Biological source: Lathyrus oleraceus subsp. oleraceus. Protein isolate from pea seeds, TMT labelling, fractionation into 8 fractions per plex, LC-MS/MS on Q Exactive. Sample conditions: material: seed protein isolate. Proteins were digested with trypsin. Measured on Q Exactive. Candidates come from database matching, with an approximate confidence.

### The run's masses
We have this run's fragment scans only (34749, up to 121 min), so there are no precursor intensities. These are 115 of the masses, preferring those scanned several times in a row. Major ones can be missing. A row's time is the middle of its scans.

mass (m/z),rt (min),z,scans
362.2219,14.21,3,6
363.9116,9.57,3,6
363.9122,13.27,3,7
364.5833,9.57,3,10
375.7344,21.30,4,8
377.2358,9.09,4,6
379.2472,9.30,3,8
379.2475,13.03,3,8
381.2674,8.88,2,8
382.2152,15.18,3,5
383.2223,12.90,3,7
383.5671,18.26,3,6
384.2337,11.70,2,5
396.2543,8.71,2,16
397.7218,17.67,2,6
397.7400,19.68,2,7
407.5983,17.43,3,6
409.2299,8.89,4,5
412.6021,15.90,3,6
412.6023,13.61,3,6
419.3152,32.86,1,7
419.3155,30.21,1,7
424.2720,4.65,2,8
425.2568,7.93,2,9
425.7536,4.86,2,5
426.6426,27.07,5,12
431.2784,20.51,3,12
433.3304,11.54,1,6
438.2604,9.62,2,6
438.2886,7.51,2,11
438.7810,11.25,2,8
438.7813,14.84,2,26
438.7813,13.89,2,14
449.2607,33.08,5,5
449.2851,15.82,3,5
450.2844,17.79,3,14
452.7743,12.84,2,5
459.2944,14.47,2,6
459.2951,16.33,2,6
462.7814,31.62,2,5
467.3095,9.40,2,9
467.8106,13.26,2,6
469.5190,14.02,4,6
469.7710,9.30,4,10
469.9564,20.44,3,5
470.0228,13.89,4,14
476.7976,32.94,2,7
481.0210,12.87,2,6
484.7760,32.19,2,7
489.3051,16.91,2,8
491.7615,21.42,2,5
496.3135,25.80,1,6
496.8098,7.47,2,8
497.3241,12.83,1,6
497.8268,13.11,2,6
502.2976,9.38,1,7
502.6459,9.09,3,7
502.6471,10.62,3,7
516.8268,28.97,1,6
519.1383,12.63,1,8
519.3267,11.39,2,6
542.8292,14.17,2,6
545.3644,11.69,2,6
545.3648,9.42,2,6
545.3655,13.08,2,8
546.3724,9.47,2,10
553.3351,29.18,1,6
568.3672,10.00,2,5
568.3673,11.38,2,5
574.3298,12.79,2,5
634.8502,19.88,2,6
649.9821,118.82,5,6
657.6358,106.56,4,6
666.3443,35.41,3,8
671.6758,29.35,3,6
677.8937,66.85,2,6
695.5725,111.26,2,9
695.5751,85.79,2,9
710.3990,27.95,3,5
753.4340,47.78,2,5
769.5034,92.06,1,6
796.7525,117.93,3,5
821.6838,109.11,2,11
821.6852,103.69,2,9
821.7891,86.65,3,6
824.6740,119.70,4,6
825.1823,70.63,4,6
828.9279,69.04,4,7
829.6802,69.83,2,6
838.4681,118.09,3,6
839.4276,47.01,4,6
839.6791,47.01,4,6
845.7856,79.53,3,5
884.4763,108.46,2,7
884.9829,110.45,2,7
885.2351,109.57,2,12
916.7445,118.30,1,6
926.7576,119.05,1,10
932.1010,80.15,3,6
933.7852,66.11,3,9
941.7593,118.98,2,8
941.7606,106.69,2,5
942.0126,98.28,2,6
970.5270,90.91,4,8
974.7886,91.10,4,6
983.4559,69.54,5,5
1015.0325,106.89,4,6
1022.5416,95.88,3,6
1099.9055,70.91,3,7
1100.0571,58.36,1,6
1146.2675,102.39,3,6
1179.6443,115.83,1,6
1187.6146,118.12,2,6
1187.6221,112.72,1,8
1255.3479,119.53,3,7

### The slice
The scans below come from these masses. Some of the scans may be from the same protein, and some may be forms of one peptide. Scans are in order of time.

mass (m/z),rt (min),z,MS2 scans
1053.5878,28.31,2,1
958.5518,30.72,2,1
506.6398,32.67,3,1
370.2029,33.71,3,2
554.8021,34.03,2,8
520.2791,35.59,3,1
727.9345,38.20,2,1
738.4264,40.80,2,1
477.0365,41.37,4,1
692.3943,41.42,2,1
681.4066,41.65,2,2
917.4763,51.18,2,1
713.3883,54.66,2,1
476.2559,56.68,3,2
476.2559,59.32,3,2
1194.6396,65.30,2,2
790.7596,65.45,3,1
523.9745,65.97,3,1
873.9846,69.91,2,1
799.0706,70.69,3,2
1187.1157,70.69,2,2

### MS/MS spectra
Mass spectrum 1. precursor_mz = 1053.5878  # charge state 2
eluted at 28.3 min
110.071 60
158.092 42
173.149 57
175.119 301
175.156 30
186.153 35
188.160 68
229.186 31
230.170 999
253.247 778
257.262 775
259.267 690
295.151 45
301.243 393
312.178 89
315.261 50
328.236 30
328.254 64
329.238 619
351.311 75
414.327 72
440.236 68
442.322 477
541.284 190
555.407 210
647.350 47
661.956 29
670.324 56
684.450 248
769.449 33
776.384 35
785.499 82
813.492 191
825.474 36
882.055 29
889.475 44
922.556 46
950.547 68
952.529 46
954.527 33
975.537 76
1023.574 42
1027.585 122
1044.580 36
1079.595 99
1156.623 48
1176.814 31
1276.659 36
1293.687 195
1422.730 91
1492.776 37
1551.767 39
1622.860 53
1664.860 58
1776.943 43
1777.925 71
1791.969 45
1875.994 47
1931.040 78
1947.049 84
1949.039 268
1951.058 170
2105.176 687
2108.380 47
Peaks accounted for: 175.119 [y1+] | 312.178 [y2+] | 440.236 [y3+] | 541.284 [y4+] | 670.324 [y5+] | 1027.585 [y6+] | 1156.623 [y7+] | 1293.687 [y8+] | 647.350 [y8++] | 1422.730 [y9+] | 1551.767 [y10+] | 776.384 [y10++] | 1664.860 [y11+] | 1777.925 [y12+] | 889.475 [y12++] | 329.238 [b1+] | 442.322 [b2+] | 555.407 [b3+] | 684.450 [b4+] | 813.492 [b5+] | 950.547 [b6+] | 1079.595 [b7+] | 158.092 [y1-NH3+] | 295.151 [y2-NH3+] | 1276.659 [y8-NH3+] | 301.243 [a1+] | 414.327 [a2+] | 785.499 [a5+] | 922.556 [a6+] | 1044.580 [precursor-H2O++] | 110.071 [immonium H] | 230.170 [tag ion]
Interpretation: (tmt)-VLLEEHEK(tmt)ETQHR
Probability: 99%
Source protein: Vicilin (P13918)

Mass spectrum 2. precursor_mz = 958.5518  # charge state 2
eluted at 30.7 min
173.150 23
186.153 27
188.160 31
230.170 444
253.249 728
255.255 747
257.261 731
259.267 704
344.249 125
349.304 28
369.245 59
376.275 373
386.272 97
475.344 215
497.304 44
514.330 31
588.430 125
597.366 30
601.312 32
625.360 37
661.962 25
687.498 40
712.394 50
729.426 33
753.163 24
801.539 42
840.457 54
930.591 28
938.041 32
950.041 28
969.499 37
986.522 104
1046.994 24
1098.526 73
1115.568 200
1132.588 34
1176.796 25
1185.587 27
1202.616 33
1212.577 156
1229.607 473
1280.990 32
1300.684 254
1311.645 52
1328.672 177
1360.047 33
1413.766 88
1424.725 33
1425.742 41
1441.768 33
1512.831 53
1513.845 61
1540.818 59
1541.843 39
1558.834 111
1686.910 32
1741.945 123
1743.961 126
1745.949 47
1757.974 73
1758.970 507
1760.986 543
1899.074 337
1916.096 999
Peaks accounted for: 376.275 [y1+] | 475.344 [y2+] | 588.430 [y3+] | 687.498 [y4+] | 801.539 [y5+] | 930.591 [y6+] | 386.272 [b1+] | 514.330 [b2+] | 729.426 [b4+] | 986.522 [b6+] | 1115.568 [b7+] | 1229.607 [b8+] | 1328.672 [b9+] | 1441.768 [b10+] | 1540.818 [b11+] | 1512.831 [y11-H2O+] | 497.304 [b2-NH3+] | 625.360 [b3-NH3+] | 712.394 [b4-NH3+] | 840.457 [b5-NH3+] | 969.499 [b6-NH3+] | 1098.526 [b7-NH3+] | 1212.577 [b8-NH3+] | 1311.645 [b9-NH3+] | 1424.725 [b10-NH3+] | 1300.684 [a9+] | 1413.766 [a10+] | 950.041 [precursor-NH3++] | 1916.096 [precursor+] | 230.170 [tag ion] | 1513.845 [y11-H2O+ M+1]
Interpretation: (tmt)-RQQSQEENVIVK(tmt)
Probability: 99%
Source protein: Vicilin (P13918)

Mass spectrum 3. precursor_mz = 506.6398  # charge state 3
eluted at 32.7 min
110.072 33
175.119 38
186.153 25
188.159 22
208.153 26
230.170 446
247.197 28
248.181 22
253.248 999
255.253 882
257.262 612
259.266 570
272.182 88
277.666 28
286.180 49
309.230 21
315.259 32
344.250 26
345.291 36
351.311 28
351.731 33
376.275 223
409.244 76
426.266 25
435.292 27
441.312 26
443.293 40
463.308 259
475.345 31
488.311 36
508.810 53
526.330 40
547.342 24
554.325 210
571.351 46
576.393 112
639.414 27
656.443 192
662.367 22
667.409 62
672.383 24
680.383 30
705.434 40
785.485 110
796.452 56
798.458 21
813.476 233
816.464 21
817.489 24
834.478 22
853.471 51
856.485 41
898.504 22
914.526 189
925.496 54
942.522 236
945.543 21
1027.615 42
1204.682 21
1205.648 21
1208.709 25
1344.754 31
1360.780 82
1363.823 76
Peaks accounted for: 376.275 [y1+] | 463.308 [y2+] | 576.393 [y3+] | 705.434 [y4+] | 834.478 [y5+] | 443.293 [b2+] | 571.351 [b3+] | 286.180 [b3++] | 813.476 [b5+] | 942.522 [b6+] | 816.464 [y5-H2O+] | 426.266 [b2-NH3+] | 554.325 [b3-NH3+] | 277.666 [b3-NH3++] | 667.409 [b4-NH3+] | 796.452 [b5-NH3+] | 925.496 [b6-NH3+] | 785.485 [a5+] | 914.526 [a6+] | 230.170 [tag ion]
Interpretation: (tmt)-RGQIEELSK(tmt)
Probability: 99%
Source protein: Vicilin (P13918)

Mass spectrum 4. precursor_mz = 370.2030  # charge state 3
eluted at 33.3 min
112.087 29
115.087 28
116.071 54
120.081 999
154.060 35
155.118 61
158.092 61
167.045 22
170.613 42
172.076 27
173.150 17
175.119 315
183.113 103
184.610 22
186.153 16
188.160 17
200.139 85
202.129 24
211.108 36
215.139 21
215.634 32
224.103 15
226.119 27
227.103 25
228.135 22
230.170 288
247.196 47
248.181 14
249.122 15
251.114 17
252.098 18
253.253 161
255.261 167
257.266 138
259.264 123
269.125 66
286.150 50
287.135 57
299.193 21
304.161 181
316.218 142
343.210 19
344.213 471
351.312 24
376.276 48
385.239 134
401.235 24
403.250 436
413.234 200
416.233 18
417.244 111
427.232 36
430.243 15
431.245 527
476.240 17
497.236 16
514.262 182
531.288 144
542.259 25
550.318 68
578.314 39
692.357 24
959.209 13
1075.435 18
Peaks accounted for: 175.119 [y1+] | 304.161 [y2+] | 417.244 [y3+] | 531.288 [y4+] | 344.213 [b1+] | 431.245 [b2+] | 578.314 [b3+] | 692.357 [b4+] | 158.092 [y1-NH3+] | 286.150 [y2-H2O+] | 287.135 [y2-NH3+] | 514.262 [y4-NH3+] | 413.234 [b2-H2O+] | 316.218 [a1+] | 403.250 [a2+] | 550.318 [a3+] | 200.139 [internal NL-CO] | 228.135 [internal NL] | 112.087 [immonium R-NH3] | 120.081 [immonium F] | 230.170 [tag ion]
Interpretation: (tmt)-NSFNLER
Probability: 50%
Could also be: (tmt)-NSFNIER (prob. 50%)
Source protein: Vicilin (P13918)

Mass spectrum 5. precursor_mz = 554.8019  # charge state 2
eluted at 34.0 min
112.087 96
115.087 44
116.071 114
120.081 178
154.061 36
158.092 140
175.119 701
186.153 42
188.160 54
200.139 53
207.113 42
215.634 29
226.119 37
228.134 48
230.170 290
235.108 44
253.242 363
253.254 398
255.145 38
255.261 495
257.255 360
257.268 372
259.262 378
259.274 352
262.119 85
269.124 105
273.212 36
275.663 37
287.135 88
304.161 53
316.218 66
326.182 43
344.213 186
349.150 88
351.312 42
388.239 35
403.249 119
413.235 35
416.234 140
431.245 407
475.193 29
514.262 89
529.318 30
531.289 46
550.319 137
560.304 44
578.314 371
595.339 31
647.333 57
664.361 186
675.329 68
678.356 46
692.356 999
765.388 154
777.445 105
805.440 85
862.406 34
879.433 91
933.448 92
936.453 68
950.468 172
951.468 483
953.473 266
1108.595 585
Peaks accounted for: 175.119 [y1+] | 304.161 [y2+] | 531.289 [y4+] | 678.356 [y5+] | 765.388 [y6+] | 344.213 [b1+] | 431.245 [b2+] | 578.314 [b3+] | 692.356 [b4+] | 805.440 [b5+] | 158.092 [y1-NH3+] | 287.135 [y2-NH3+] | 514.262 [y4-NH3+] | 413.235 [b2-H2O+] | 560.304 [b3-H2O+] | 675.329 [b4-NH3+] | 316.218 [a1+] | 403.249 [a2+] | 550.319 [a3+] | 664.361 [a4+] | 777.445 [a5+] | 1108.595 [precursor+] | 349.150 [internal SFN] | 112.087 [immonium R-NH3] | 120.081 [immonium F] | 230.170 [tag ion]
Interpretation: (tmt)-NSFNLER
Probability: 50%
Could also be: (tmt)-NSFNIER (prob. 50%)
Source protein: Vicilin (P13918)

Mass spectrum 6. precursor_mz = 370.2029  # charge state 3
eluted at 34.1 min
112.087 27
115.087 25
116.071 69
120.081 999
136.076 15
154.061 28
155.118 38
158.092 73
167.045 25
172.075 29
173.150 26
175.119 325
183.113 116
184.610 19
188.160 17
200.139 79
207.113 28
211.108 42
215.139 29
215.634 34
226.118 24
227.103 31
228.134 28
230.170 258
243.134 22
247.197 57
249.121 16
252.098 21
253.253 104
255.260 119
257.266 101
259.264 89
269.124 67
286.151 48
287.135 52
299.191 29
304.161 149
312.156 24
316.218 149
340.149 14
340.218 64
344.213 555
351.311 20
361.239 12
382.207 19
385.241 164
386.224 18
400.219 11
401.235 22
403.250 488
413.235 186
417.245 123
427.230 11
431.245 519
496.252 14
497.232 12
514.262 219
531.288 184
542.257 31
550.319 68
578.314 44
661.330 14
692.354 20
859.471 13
Peaks accounted for: 175.119 [y1+] | 304.161 [y2+] | 417.245 [y3+] | 531.288 [y4+] | 344.213 [b1+] | 431.245 [b2+] | 578.314 [b3+] | 692.354 [b4+] | 158.092 [y1-NH3+] | 286.151 [y2-H2O+] | 287.135 [y2-NH3+] | 400.219 [y3-NH3+] | 514.262 [y4-NH3+] | 661.330 [y5-NH3+] | 413.235 [b2-H2O+] | 316.218 [a1+] | 403.250 [a2+] | 550.319 [a3+] | 200.139 [internal NL-CO] | 215.139 [internal LE-CO] | 228.134 [internal NL] | 243.134 [internal LE] | 112.087 [immonium R-NH3] | 120.081 [immonium F] | 230.170 [tag ion]
Interpretation: (tmt)-NSFNLER
Probability: 50%
Could also be: (tmt)-NSFNIER (prob. 50%)
Source protein: Vicilin (P13918)

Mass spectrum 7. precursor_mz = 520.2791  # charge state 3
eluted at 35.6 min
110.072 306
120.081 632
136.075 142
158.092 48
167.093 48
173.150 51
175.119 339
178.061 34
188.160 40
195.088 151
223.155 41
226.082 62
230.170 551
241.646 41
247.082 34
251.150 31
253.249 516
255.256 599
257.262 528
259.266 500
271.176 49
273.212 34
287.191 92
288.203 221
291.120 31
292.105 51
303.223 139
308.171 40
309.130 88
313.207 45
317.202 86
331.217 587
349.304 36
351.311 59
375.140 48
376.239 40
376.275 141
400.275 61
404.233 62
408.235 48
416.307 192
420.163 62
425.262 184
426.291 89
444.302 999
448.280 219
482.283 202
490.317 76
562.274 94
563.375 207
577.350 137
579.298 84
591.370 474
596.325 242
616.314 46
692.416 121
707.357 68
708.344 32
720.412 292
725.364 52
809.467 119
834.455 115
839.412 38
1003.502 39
Peaks accounted for: 175.119 [y1+] | 288.203 [y2+] | 425.262 [y3+] | 482.283 [y4+] | 241.646 [y4++] | 596.325 [y5+] | 725.364 [y6+] | 839.412 [y7+] | 331.217 [b1+] | 444.302 [b2+] | 591.370 [b3+] | 720.412 [b4+] | 834.455 [b5+] | 158.092 [y1-NH3+] | 271.176 [y2-NH3+] | 408.235 [y3-NH3+] | 579.298 [y5-NH3+] | 707.357 [y6-H2O+] | 708.344 [y6-NH3+] | 426.291 [b2-H2O+] | 303.223 [a1+] | 416.307 [a2+] | 563.375 [a3+] | 692.416 [a4+] | 167.093 [internal GH-CO] | 195.088 [internal GH] | 223.155 [internal HI-CO] | 251.150 [internal HI] | 308.171 [internal GHI] | 309.130 [internal NGH] | 110.072 [immonium H] | 120.081 [immonium F] | 230.170 [tag ion]
Interpretation: (tmt)-TLFENENGHIR
Probability: 99%
Source protein: Vicilin (P13918) (or a close relative)

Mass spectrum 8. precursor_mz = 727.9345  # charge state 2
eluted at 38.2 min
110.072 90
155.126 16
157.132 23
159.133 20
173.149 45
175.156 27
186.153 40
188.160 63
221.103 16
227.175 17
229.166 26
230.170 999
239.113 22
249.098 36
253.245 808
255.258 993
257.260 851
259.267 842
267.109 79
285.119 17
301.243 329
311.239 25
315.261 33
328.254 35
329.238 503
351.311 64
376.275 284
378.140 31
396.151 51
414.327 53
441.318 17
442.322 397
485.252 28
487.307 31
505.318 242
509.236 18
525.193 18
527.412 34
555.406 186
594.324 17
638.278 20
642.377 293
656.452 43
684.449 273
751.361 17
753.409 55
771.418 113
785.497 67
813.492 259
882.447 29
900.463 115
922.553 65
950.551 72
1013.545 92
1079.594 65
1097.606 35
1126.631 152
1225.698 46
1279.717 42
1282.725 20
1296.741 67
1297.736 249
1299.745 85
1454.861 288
Against scan 1, the neutral mass is about 651.31 Da lighter. Recurring here: that scan's b1+, b2+, b3+, b4+, b5+, b6+ and b7+. Shifted by that mass: that scan's y6+ to 376.275 (y1+ here), y7+ to 505.318 (y2+ here), y8+ to 642.377 (y3+ here), y9+ to 771.418 (y4+ here), y10+ to 900.463 (y5+ here).
Peaks accounted for: 376.275 [y1+] | 505.318 [y2+] | 642.377 [y3+] | 771.418 [y4+] | 900.463 [y5+] | 1013.545 [y6+] | 1126.631 [y7+] | 329.238 [b1+] | 442.322 [b2+] | 555.406 [b3+] | 684.449 [b4+] | 813.492 [b5+] | 950.551 [b6+] | 1079.594 [b7+] | 487.307 [y2-H2O+] | 753.409 [y4-H2O+] | 882.447 [y5-H2O+] | 301.243 [a1+] | 414.327 [a2+] | 527.412 [a3+] | 656.452 [a4+] | 785.497 [a5+] | 922.553 [a6+] | 1454.861 [precursor+] | 378.140 [internal EEH-H2O] | 396.151 [internal EEH] | 509.236 [internal LEEH] | 525.193 [internal EEHE] | 110.072 [immonium H] | 230.170 [tag ion]
Interpretation: (tmt)-VLLEEHEK(tmt)
Probability: 99%
Source protein: Vicilin (P13918)

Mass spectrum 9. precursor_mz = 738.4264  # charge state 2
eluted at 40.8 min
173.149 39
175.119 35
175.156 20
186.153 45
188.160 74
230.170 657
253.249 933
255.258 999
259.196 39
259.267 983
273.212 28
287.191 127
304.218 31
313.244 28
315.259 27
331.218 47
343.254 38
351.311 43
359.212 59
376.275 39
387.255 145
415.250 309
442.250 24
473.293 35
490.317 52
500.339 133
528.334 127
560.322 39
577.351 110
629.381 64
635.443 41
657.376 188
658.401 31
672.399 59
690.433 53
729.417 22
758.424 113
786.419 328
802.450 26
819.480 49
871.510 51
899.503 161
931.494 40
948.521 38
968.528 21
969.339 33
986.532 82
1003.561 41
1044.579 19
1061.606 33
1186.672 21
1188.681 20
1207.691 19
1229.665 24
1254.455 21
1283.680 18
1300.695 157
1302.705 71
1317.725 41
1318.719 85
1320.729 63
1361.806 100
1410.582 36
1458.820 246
Peaks accounted for: 490.317 [y2+] | 577.351 [y3+] | 690.433 [y4+] | 819.480 [y5+] | 948.521 [y6+] | 1061.606 [y7+] | 287.191 [b1+] | 415.250 [b2+] | 528.334 [b3+] | 657.376 [b4+] | 786.419 [b5+] | 899.503 [b6+] | 986.532 [b7+] | 672.399 [b8++] | 473.293 [y2-NH3+] | 560.322 [y3-NH3+] | 802.450 [y5-NH3+] | 931.494 [y6-NH3+] | 1044.579 [y7-NH3+] | 968.528 [b7-H2O+] | 259.196 [a1+] | 387.255 [a2+] | 500.339 [a3+] | 629.381 [a4+] | 758.424 [a5+] | 871.510 [a6+] | 729.417 [precursor-H2O++] | 230.170 [tag ion]
Interpretation: (tmt)-GQIEELSK(tmt)N
Probability: 99%
Source protein: Vicilin (P13918)

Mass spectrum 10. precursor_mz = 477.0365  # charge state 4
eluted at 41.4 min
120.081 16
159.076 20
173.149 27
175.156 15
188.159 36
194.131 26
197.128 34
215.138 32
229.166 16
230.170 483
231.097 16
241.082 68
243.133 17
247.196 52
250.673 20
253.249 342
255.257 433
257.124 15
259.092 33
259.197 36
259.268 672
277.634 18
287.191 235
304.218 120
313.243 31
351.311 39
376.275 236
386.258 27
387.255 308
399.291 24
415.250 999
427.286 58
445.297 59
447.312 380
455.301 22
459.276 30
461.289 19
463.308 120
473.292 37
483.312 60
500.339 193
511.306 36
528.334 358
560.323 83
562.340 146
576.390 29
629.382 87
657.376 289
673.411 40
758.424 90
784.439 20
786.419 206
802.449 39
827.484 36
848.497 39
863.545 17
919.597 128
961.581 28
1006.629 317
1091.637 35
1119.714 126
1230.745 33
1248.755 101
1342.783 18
Compared with scan 9, the neutral mass is about 429.28 Da heavier. Recurring here: that scan's b1+, b2+, b3+, b4+ and b5+. Moved by the same mass: that scan's y2+ to 919.597 (y4+ here), y3+ to 1006.629 (y5+ here), y4+ to 1119.714 (y6+ here), y5+ to 1248.755 (y7+ here).
Peaks accounted for: 376.275 [y1+] | 447.312 [y2+] | 562.340 [y3+] | 919.597 [y4+] | 1006.629 [y5+] | 1119.714 [y6+] | 1248.755 [y7+] | 287.191 [b1+] | 415.250 [b2+] | 528.334 [b3+] | 657.376 [b4+] | 786.419 [b5+] | 1230.745 [y7-H2O+] | 511.306 [b3-NH3+] | 259.197 [a1+] | 387.255 [a2+] | 500.339 [a3+] | 629.382 [a4+] | 758.424 [a5+] | 215.138 [internal IE-CO] | 231.097 [internal EE-CO] | 241.082 [internal EE-H2O] | 243.133 [internal IE] | 259.092 [internal EE] | 427.286 [internal SK(tmt)-H2O] | 445.297 [internal SK(tmt)] | 473.292 [internal K(tmt)N(deam)] | 560.323 [internal SK(tmt)N(deam)] | 673.411 [internal LSK(tmt)N(deam)] | 230.170 [tag ion]
Interpretation: (tmt)-GQIEELSK(tmt)N(deam)AK(tmt)
Probability: 99%
Source protein: Vicilin (P13918)

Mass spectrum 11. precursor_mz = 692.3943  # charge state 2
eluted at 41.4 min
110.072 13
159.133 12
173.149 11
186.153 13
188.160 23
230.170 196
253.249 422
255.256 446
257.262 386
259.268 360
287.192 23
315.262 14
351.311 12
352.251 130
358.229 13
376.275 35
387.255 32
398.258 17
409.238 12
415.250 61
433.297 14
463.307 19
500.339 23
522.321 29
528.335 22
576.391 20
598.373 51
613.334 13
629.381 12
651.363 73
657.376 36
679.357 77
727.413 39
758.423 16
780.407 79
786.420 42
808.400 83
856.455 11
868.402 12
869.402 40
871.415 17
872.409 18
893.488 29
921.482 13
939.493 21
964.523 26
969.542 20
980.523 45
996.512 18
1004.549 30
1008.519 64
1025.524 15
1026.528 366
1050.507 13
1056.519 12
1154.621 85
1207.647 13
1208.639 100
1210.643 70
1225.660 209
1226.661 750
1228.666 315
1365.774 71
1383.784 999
Peaks accounted for: 376.275 [y1+] | 463.307 [y2+] | 576.391 [y3+] | 727.413 [y4+] | 856.455 [y5+] | 969.542 [y6+] | 287.192 [b1+] | 415.250 [b2+] | 528.335 [b3+] | 657.376 [b4+] | 808.400 [b5+] | 921.482 [b6+] | 1008.519 [b7+] | 387.255 [a2+] | 500.339 [a3+] | 629.381 [a4+] | 780.407 [a5+] | 893.488 [a6+] | 980.523 [a7+] | 1383.784 [precursor+] | 230.170 [tag ion]
Interpretation: (tmt)-GQIEELSK(tmt) with a sodium ion in place of a proton (+21.982 Da) (unlocalised)
Probability: 40%
Source protein: Vicilin (P13918), if the peptide is right

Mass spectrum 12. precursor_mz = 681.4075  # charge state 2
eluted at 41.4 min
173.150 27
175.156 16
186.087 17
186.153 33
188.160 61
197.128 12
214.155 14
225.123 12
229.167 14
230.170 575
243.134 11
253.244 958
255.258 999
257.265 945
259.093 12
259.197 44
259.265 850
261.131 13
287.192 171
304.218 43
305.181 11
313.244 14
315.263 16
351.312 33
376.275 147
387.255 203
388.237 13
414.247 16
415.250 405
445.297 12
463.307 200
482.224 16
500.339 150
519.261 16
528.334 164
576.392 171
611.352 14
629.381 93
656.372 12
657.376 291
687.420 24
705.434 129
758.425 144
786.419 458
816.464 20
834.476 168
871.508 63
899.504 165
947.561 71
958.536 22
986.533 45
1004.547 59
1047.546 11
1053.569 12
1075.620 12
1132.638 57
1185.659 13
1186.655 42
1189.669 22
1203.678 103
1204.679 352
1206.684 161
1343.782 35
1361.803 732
Relative to scan 9, this peptide measures about 114.04 Da lighter. Recurring here: scan 9's b1+, b2+, b3+, b4+, b5+, b6+ and b7+. Shifted by that mass: scan 9's y2+ to 376.275 (y1+ here), y3+ to 463.307 (y2+ here), y4+ to 576.392 (y3+ here), y5+ to 705.434 (y4+ here), y6+ to 834.476 (y5+ here).
Peaks accounted for: 376.275 [y1+] | 463.307 [y2+] | 576.392 [y3+] | 705.434 [y4+] | 834.476 [y5+] | 947.561 [y6+] | 1075.620 [y7+] | 287.192 [b1+] | 415.250 [b2+] | 528.334 [b3+] | 657.376 [b4+] | 786.419 [b5+] | 899.504 [b6+] | 986.533 [b7+] | 445.297 [y2-H2O+] | 687.420 [y4-H2O+] | 816.464 [y5-H2O+] | 259.197 [a1+] | 387.255 [a2+] | 500.339 [a3+] | 629.381 [a4+] | 758.425 [a5+] | 871.508 [a6+] | 958.536 [a7+] | 1361.803 [precursor+] | 230.170 [tag ion]
Interpretation: (tmt)-GQIEELSK(tmt)
Probability: 99%
Source protein: Vicilin (P13918)

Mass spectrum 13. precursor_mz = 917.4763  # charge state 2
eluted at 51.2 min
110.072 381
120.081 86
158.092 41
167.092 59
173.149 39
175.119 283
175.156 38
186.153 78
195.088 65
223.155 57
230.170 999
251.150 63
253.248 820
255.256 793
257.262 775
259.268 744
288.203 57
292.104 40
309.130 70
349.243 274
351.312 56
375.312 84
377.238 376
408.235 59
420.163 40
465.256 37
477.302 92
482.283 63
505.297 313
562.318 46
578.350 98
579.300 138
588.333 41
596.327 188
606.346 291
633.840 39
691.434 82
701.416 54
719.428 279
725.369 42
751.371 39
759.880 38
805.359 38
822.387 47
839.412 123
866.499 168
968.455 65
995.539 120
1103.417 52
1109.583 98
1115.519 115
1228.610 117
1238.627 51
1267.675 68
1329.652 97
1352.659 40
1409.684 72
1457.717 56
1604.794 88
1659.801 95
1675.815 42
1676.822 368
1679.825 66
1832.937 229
Compared with scan 7, the neutral mass is about 275.12 Da heavier. Shared peaks include scan 7's y1+, y2+, y4+, y5+, y6+ and y7+. Moved by the same mass: scan 7's b1+ to 606.346 (b3+ here), b2+ to 719.428 (b4+ here), b3+ to 866.499 (b5+ here), b4+ to 995.539 (b6+ here), b5+ to 1109.583 (b7+ here).
Peaks accounted for: 175.119 [y1+] | 288.203 [y2+] | 482.283 [y4+] | 596.327 [y5+] | 725.369 [y6+] | 839.412 [y7+] | 968.455 [y8+] | 1115.519 [y9+] | 1228.610 [y10+] | 1329.652 [y11+] | 1457.717 [y12+] | 377.238 [b1+] | 505.297 [b2+] | 606.346 [b3+] | 719.428 [b4+] | 866.499 [b5+] | 995.539 [b6+] | 1109.583 [b7+] | 1238.627 [b8+] | 1352.659 [b9+] | 1409.684 [b10+] | 158.092 [y1-NH3+] | 408.235 [y3-NH3+] | 465.256 [y4-NH3+] | 579.300 [y5-NH3+] | 822.387 [y7-NH3+] | 588.333 [b3-H2O+] | 701.416 [b4-H2O+] | 349.243 [a1+] | 477.302 [a2+] | 578.350 [a3+] | 691.434 [a4+] | 167.092 [internal GH-CO] | 195.088 [internal GH] | 223.155 [internal HI-CO] | 251.150 [internal HI] | 309.130 [internal NGH] | 110.072 [immonium H] | 120.081 [immonium F] | 230.170 [tag ion]
Interpretation: (tmt)-FQTLFENENGHIR
Probability: 99%
Source protein: Vicilin (P13918)

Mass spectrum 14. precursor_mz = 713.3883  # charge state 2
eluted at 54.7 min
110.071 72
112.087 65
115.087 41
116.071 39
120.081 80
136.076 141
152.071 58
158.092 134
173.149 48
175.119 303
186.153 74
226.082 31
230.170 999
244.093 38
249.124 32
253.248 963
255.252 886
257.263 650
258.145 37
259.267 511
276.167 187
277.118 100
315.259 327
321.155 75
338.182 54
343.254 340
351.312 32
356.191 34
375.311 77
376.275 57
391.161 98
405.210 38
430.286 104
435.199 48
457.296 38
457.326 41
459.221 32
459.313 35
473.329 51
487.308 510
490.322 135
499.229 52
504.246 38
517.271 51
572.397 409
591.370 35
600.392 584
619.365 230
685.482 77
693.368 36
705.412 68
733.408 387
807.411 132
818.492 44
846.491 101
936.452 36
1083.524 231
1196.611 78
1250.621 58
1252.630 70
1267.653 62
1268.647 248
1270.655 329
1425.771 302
Peaks accounted for: 175.119 [y1+] | 338.182 [y2+] | 693.368 [y5+] | 807.411 [y6+] | 936.452 [y7+] | 1083.524 [y8+] | 343.254 [b1+] | 490.322 [b2+] | 619.365 [b3+] | 733.408 [b4+] | 846.491 [b5+] | 158.092 [y1-NH3+] | 321.155 [y2-NH3+] | 435.199 [y3-NH3+] | 315.259 [a1+] | 591.370 [a3+] | 705.412 [a4+] | 818.492 [a5+] | 1425.771 [precursor+] | 356.191 [internal NLQ] | 391.161 [internal FEN] | 504.246 [internal FENL] | 112.087 [immonium R-NH3] | 120.081 [immonium F] | 136.076 [immonium Y] | 230.170 [tag ion]
Interpretation: (tmt)-IFENLQNYR
Probability: 50%
Could also be: (tmt)-LFENLQNYR (prob. 50%)
Source protein: Vicilin (P13918) (or a close relative)

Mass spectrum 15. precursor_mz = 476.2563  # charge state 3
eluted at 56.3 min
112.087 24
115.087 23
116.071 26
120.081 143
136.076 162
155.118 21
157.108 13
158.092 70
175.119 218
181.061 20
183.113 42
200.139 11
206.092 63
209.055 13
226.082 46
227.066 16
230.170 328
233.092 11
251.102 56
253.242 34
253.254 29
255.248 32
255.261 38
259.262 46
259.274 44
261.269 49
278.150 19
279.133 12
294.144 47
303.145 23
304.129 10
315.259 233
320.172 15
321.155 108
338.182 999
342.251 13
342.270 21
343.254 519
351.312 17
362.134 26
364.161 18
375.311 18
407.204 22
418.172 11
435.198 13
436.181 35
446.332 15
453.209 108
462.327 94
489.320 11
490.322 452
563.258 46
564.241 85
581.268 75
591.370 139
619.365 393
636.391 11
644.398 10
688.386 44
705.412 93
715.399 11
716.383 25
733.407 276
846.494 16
Peaks accounted for: 175.119 [y1+] | 338.182 [y2+] | 453.209 [y3+] | 581.268 [y4+] | 343.254 [b1+] | 490.322 [b2+] | 619.365 [b3+] | 733.407 [b4+] | 846.494 [b5+] | 157.108 [y1-H2O+] | 158.092 [y1-NH3+] | 320.172 [y2-H2O+] | 321.155 [y2-NH3+] | 435.198 [y3-H2O+] | 436.181 [y3-NH3+] | 563.258 [y4-H2O+] | 564.241 [y4-NH3+] | 715.399 [b4-H2O+] | 716.383 [b4-NH3+] | 315.259 [a1+] | 462.327 [a2+] | 591.370 [a3+] | 705.412 [a4+] | 112.087 [immonium R-NH3] | 120.081 [immonium F] | 136.076 [immonium Y] | 230.170 [tag ion]
Interpretation: (tmt)-IFENLQN(deam)YR
Probability: 50%
Could also be: (tmt)-LFENLQN(deam)YR (prob. 50%)
Source protein: Vicilin (P13918) (or a close relative)

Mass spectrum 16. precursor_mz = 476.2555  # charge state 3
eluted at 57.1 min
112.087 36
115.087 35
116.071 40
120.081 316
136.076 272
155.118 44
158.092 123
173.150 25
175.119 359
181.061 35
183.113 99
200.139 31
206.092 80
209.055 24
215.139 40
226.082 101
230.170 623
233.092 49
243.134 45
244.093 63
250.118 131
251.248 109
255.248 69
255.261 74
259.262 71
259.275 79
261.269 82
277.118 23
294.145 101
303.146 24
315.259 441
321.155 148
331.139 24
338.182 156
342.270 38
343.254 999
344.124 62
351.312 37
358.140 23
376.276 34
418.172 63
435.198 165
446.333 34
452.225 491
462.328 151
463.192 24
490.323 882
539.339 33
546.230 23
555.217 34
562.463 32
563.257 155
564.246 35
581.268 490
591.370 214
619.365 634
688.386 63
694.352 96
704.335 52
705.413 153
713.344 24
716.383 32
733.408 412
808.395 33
Peaks accounted for: 175.119 [y1+] | 338.182 [y2+] | 452.225 [y3+] | 581.268 [y4+] | 694.352 [y5+] | 808.395 [y6+] | 343.254 [b1+] | 490.323 [b2+] | 619.365 [b3+] | 733.408 [b4+] | 158.092 [y1-NH3+] | 321.155 [y2-NH3+] | 435.198 [y3-NH3+] | 563.257 [y4-H2O+] | 564.246 [y4-NH3+] | 716.383 [b4-NH3+] | 315.259 [a1+] | 462.328 [a2+] | 591.370 [a3+] | 705.413 [a4+] | 215.139 [internal LQ(deam)-CO] | 226.082 [internal EN-H2O] | 243.134 [internal LQ(deam)] | 244.093 [internal EN] | 277.118 [internal FE] | 112.087 [immonium R-NH3] | 120.081 [immonium F] | 136.076 [immonium Y] | 230.170 [tag ion]
Interpretation: (tmt)-IFENLQ(deam)NYR
Probability: 50%
Could also be: (tmt)-LFENLQ(deam)NYR (prob. 50%)
Source protein: Vicilin (P13918) (or a close relative)

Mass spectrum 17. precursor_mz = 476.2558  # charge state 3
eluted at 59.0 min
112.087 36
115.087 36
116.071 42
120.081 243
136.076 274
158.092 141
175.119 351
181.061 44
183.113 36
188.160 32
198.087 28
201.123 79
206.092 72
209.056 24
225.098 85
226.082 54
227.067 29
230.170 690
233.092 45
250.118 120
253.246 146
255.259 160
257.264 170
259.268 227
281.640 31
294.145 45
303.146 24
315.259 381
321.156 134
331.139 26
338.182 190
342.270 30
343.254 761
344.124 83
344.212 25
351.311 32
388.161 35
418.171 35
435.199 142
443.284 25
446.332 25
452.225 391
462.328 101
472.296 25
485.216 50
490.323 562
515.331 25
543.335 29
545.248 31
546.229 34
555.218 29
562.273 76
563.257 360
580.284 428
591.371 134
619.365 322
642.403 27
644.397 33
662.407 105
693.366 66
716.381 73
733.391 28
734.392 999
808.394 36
Peaks accounted for: 175.119 [y1+] | 338.182 [y2+] | 452.225 [y3+] | 580.284 [y4+] | 693.366 [y5+] | 808.394 [y6+] | 343.254 [b1+] | 490.323 [b2+] | 619.365 [b3+] | 734.392 [b4+] | 158.092 [y1-NH3+] | 321.156 [y2-NH3+] | 435.199 [y3-NH3+] | 562.273 [y4-H2O+] | 563.257 [y4-NH3+] | 716.381 [b4-H2O+] | 315.259 [a1+] | 462.328 [a2+] | 591.371 [a3+] | 112.087 [immonium R-NH3] | 120.081 [immonium F] | 136.076 [immonium Y] | 230.170 [tag ion]
Interpretation: (tmt)-IFEN(deam)LQNYR
Probability: 50%
Could also be: (tmt)-LFEN(deam)LQNYR (prob. 50%)
Source protein: Vicilin (P13918) (or a close relative)

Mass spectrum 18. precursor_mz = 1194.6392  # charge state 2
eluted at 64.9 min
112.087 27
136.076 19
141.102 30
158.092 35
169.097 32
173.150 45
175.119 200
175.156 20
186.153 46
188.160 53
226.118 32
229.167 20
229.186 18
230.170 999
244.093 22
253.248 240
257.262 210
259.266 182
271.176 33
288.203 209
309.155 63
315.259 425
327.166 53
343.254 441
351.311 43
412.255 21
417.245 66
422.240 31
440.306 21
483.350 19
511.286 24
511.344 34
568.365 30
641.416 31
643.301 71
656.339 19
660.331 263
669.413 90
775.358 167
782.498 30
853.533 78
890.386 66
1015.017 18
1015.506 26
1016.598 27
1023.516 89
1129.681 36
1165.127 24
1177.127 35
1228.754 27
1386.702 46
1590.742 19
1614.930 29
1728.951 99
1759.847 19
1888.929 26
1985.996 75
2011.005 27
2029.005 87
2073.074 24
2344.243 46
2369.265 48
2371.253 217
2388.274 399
Peaks accounted for: 175.119 [y1+] | 288.203 [y2+] | 417.245 [y3+] | 660.331 [y5+] | 775.358 [y6+] | 890.386 [y7+] | 1023.516 [y18++] | 343.254 [b1+] | 440.306 [b2+] | 511.344 [b3+] | 568.365 [b4+] | 669.413 [b5+] | 782.498 [b6+] | 853.533 [b7+] | 1016.598 [b8+] | 1129.681 [b9+] | 1228.754 [b10+] | 1728.951 [b14+] | 158.092 [y1-NH3+] | 271.176 [y2-NH3+] | 643.301 [y5-NH3+] | 2029.005 [y18-NH3+] | 315.259 [a1+] | 483.350 [a3+] | 641.416 [a5+] | 2388.274 [precursor+] | 141.102 [internal PA-CO] | 169.097 [internal PA] | 226.118 [internal PAG] | 244.093 [internal NE] | 327.166 [internal PAGT] | 511.286 [internal PAGTIA] | 112.087 [immonium R-NH3] | 136.076 [immonium Y] | 230.170 [tag ion]
Interpretation: (tmt)-LPAGTIAYLVNRDDNEELR
Probability: 99%
Source protein: Vicilin (P13918)

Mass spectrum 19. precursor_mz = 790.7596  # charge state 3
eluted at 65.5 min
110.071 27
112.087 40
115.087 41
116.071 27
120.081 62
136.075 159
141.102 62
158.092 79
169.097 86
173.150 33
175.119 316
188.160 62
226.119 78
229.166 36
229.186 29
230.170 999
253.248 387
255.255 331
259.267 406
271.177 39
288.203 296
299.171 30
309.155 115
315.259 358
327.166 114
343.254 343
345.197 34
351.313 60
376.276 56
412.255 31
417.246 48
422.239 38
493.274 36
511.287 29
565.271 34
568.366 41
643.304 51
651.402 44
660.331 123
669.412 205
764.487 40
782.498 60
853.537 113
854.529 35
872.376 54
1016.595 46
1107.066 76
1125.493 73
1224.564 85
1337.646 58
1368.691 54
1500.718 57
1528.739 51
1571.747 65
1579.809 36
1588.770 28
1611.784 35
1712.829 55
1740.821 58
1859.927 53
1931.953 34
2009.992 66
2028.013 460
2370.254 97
Peaks accounted for: 175.119 [y1+] | 288.203 [y2+] | 417.246 [y3+] | 660.331 [y5+] | 872.376 [y7+] | 1588.770 [y13+] | 1859.927 [y16+] | 2028.013 [y18+] | 343.254 [b1+] | 568.366 [b4+] | 669.412 [b5+] | 782.498 [b6+] | 853.537 [b7+] | 1016.595 [b8+] | 158.092 [y1-NH3+] | 271.177 [y2-NH3+] | 643.304 [y5-NH3+] | 1125.493 [y9-NH3+] | 1224.564 [y10-NH3+] | 1337.646 [y11-NH3+] | 1500.718 [y12-NH3+] | 1571.747 [y13-NH3+] | 2009.992 [y18-H2O+] | 651.402 [b5-H2O+] | 764.487 [b6-H2O+] | 315.259 [a1+] | 2370.254 [precursor+] | 141.102 [internal PA-CO] | 169.097 [internal PA] | 226.119 [internal PAG] | 327.166 [internal PAGT] | 511.287 [internal PAGTIA] | 112.087 [immonium R-NH3] | 136.075 [immonium Y] | 230.170 [tag ion]
Interpretation: (tmt)-LPAGTIAYLVNRD(-h2o)DNEELR
Probability: 45%
Could also be: (tmt)-LPAGTIAYLVNRDD(-h2o)NEELR (prob. 45%)
Source protein: Vicilin (P13918)

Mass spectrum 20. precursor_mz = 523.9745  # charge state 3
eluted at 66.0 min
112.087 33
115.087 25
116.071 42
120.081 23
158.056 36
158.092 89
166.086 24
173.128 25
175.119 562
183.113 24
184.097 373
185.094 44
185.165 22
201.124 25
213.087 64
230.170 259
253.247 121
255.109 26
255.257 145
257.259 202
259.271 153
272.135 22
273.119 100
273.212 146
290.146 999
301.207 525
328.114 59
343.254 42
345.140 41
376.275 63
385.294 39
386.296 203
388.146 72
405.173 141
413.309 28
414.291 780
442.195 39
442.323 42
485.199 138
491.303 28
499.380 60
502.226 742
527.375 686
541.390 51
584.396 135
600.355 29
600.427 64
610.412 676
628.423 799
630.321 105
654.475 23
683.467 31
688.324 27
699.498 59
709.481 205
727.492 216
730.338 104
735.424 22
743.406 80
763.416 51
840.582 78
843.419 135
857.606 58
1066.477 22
Peaks accounted for: 175.119 [y1+] | 290.146 [y2+] | 405.173 [y3+] | 502.226 [y4+] | 730.338 [y5+] | 843.419 [y6+] | 301.207 [b1+] | 414.291 [b2+] | 527.375 [b3+] | 628.423 [b4+] | 727.492 [b5+] | 840.582 [b6+] | 158.092 [y1-NH3+] | 272.135 [y2-H2O+] | 273.119 [y2-NH3+] | 388.146 [y3-NH3+] | 485.199 [y4-NH3+] | 610.412 [b4-H2O+] | 709.481 [b5-H2O+] | 273.212 [a1+] | 386.296 [a2+] | 499.380 [a3+] | 600.427 [a4+] | 699.498 [a5+] | 173.128 [internal TV-CO] | 183.113 [internal TV-H2O] | 185.094 [internal PD-CO] | 201.124 [internal TV] | 213.087 [internal PD] | 328.114 [internal PDD] | 112.087 [immonium R-NH3] | 230.170 [tag ion]
Interpretation: (tmt)-AILTVLK(succ)PDDR
Probability: 90%
Source protein: Vicilin (P13918)

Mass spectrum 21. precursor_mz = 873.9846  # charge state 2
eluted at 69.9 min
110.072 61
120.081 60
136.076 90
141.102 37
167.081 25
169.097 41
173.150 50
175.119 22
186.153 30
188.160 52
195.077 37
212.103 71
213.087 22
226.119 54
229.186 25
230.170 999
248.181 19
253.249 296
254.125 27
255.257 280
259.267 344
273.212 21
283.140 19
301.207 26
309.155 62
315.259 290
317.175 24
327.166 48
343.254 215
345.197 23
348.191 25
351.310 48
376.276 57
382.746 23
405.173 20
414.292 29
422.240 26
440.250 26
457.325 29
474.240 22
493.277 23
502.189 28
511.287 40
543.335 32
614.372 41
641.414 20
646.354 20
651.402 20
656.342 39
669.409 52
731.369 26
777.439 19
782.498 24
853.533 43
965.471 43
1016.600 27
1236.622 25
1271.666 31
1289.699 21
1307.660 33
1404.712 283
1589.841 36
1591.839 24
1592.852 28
Compared with scan 18, the neutral mass is about 641.31 Da lighter. The peaks in common include scan 18's b1+, b5+, b6+, b7+ and b8+.
Peaks accounted for: 405.173 [y3+] | 731.369 [y6+] | 965.471 [y8+] | 1236.622 [y11+] | 1307.660 [y12+] | 1404.712 [y13+] | 343.254 [b1+] | 669.409 [b5+] | 782.498 [b6+] | 853.533 [b7+] | 1016.600 [b8+] | 502.189 [y4-NH3+] | 651.402 [b5-H2O+] | 315.259 [a1+] | 641.414 [a5+] | 226.119 [internal PAG] | 327.166 [internal PAGT] | 348.191 [internal IAY] | 440.250 [internal PAGTI] | 511.287 [internal PAGTIA] | 136.076 [immonium Y] | 230.170 [tag ion]
Interpretation: (tmt)-LPAGTIAYLVNRDD
Probability: 99%
Source protein: Vicilin (P13918)

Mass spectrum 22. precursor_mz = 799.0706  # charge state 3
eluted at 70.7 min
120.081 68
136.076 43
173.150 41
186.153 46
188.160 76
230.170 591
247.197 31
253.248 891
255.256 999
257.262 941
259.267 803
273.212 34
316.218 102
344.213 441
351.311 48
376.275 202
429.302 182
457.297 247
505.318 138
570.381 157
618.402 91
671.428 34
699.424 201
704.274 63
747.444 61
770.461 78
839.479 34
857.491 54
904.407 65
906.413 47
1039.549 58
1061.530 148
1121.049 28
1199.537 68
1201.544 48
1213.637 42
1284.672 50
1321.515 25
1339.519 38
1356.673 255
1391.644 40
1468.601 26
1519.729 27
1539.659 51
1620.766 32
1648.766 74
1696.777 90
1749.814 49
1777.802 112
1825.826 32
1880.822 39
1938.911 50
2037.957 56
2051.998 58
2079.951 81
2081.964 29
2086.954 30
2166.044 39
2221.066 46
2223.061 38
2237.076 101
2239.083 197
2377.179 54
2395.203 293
Peaks accounted for: 376.275 [y1+] | 505.318 [y2+] | 618.402 [y3+] | 747.444 [y4+] | 1039.549 [y6+] | 1391.644 [y9+] | 1696.777 [y12+] | 1825.826 [y13+] | 1938.911 [y14+] | 2051.998 [y15+] | 344.213 [b1+] | 457.297 [b2+] | 570.381 [b3+] | 699.424 [b4+] | 770.461 [b5+] | 857.491 [b6+] | 1519.729 [b11+] | 1648.766 [b12+] | 1777.802 [b13+] | 904.407 [y13-H2O++] | 839.479 [b6-H2O+] | 316.218 [a1+] | 429.302 [a2+] | 671.428 [a4+] | 1620.766 [a12+] | 1749.814 [a13+] | 2395.203 [precursor+] | 120.081 [immonium F] | 136.076 [immonium Y] | 230.170 [tag ion]
Interpretation: (tmt)-NILEASFNTDYEEIEK(tmt) plus a sodium ion in place of a proton (+21.982 Da), site not determined
Probability: 90%
Source protein: Vicilin (P13918)

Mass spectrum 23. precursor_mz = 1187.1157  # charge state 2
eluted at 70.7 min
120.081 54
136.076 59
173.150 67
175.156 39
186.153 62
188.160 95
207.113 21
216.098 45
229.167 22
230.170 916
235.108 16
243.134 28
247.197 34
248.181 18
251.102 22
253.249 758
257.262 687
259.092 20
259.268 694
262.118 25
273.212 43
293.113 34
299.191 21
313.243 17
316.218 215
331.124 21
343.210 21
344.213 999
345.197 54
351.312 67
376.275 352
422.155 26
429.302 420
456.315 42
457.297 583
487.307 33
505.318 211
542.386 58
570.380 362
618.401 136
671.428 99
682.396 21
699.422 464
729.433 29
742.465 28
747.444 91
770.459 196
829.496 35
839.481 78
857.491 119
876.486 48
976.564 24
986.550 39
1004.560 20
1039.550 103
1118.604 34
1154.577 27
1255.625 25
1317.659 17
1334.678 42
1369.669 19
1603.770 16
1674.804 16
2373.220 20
Relative to scan 22, this peptide measures about 21.97 Da lighter. The peaks in common include that scan's b4+, b5+, b6+, y1+, y2+, y3+, y4+ and y6+. Moved by the same mass: scan 22's y9+ to 1369.669, y12+ to 1674.804.
Peaks accounted for: 376.275 [y1+] | 505.318 [y2+] | 618.401 [y3+] | 747.444 [y4+] | 876.486 [y5+] | 1039.550 [y6+] | 1154.577 [y7+] | 1255.625 [y8+] | 1369.669 [y9+] | 1603.770 [y11+] | 1674.804 [y12+] | 344.213 [b1+] | 457.297 [b2+] | 570.380 [b3+] | 699.422 [b4+] | 770.459 [b5+] | 857.491 [b6+] | 1004.560 [b7+] | 1118.604 [b8+] | 1334.678 [b10+] | 487.307 [y2-H2O+] | 729.433 [y4-H2O+] | 682.396 [b4-NH3+] | 839.481 [b6-H2O+] | 986.550 [b7-H2O+] | 1317.659 [b10-NH3+] | 316.218 [a1+] | 429.302 [a2+] | 542.386 [a3+] | 671.428 [a4+] | 742.465 [a5+] | 829.496 [a6+] | 976.564 [a7+] | 2373.220 [precursor+] | 207.113 [internal SF-CO] | 216.098 [internal NT] | 235.108 [internal SF] | 243.134 [internal LE] | 259.092 [internal EE] | 262.118 [internal FN] | 293.113 [internal YE] | 331.124 [internal NTD] | 422.155 [internal YEE] | 120.081 [immonium F] | 136.076 [immonium Y] | 230.170 [tag ion]
Interpretation: (tmt)-NILEASFNTDYEEIEK(tmt)
Probability: 99%
Source protein: Vicilin (P13918)

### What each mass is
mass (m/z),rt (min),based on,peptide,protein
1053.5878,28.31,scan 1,(tmt)-VLLEEHEK(tmt)ETQHR,Vicilin (P13918)
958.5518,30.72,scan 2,(tmt)-RQQSQEENVIVK(tmt),Vicilin (P13918)
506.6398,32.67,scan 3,(tmt)-RGQIEELSK(tmt),Vicilin (P13918)
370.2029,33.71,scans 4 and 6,(tmt)-NSFNLER (I or L uncertain),Vicilin (P13918)
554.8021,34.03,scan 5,(tmt)-NSFNLER (I or L uncertain),Vicilin (P13918)
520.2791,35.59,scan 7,(tmt)-TLFENENGHIR,Vicilin (P13918) (or a close relative)
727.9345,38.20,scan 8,(tmt)-VLLEEHEK(tmt),Vicilin (P13918)
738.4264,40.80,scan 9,(tmt)-GQIEELSK(tmt)N,Vicilin (P13918)
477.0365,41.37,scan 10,(tmt)-GQIEELSK(tmt)N(deam)AK(tmt),Vicilin (P13918)
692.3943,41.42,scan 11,"(tmt)-GQIEELSK(tmt) and a sodium ion in place of a proton (+21.982 Da), position not fixed by the fragments (only a guess)","Vicilin (P13918), if the peptide is right"
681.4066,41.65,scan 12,(tmt)-GQIEELSK(tmt),Vicilin (P13918)
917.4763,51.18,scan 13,(tmt)-FQTLFENENGHIR,Vicilin (P13918)
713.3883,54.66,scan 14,(tmt)-IFENLQNYR (I or L uncertain),Vicilin (P13918) (or a close relative)
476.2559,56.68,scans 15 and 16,(tmt)-IFENLQN(deam)YR (I or L uncertain),Vicilin (P13918) (or a close relative)
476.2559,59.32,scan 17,(tmt)-IFEN(deam)LQNYR (I or L uncertain),Vicilin (P13918) (or a close relative)
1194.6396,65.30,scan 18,(tmt)-LPAGTIAYLVNRDDNEELR,Vicilin (P13918)
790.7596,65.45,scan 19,(tmt)-LPAGTIAYLVNRD(-h2o)DNEELR (site uncertain),Vicilin (P13918)
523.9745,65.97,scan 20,(tmt)-AILTVLK(succ)PDDR,Vicilin (P13918)
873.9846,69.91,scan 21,(tmt)-LPAGTIAYLVNRDD,Vicilin (P13918)
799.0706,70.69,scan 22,"(tmt)-NILEASFNTDYEEIEK(tmt) plus a sodium ion in place of a proton (+21.982 Da), site not determined",Vicilin (P13918)
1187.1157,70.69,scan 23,(tmt)-NILEASFNTDYEEIEK(tmt),Vicilin (P13918)

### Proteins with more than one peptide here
- Scans 1, 2, 3, 4, 5, 6, 7, 8, 9, 10, 12, 13, 14, 15, 16, 17, 18, 19, 20, 21, 22 and 23: 15 peptides of Vicilin (P13918). These scans cover residues 43-55, 66-74, 104-121, 127-145, 180-208, 215-226 and 229-240 of its 459 residues. 2 of the peptides could also come from a close relative. Scan 11 may belong here too.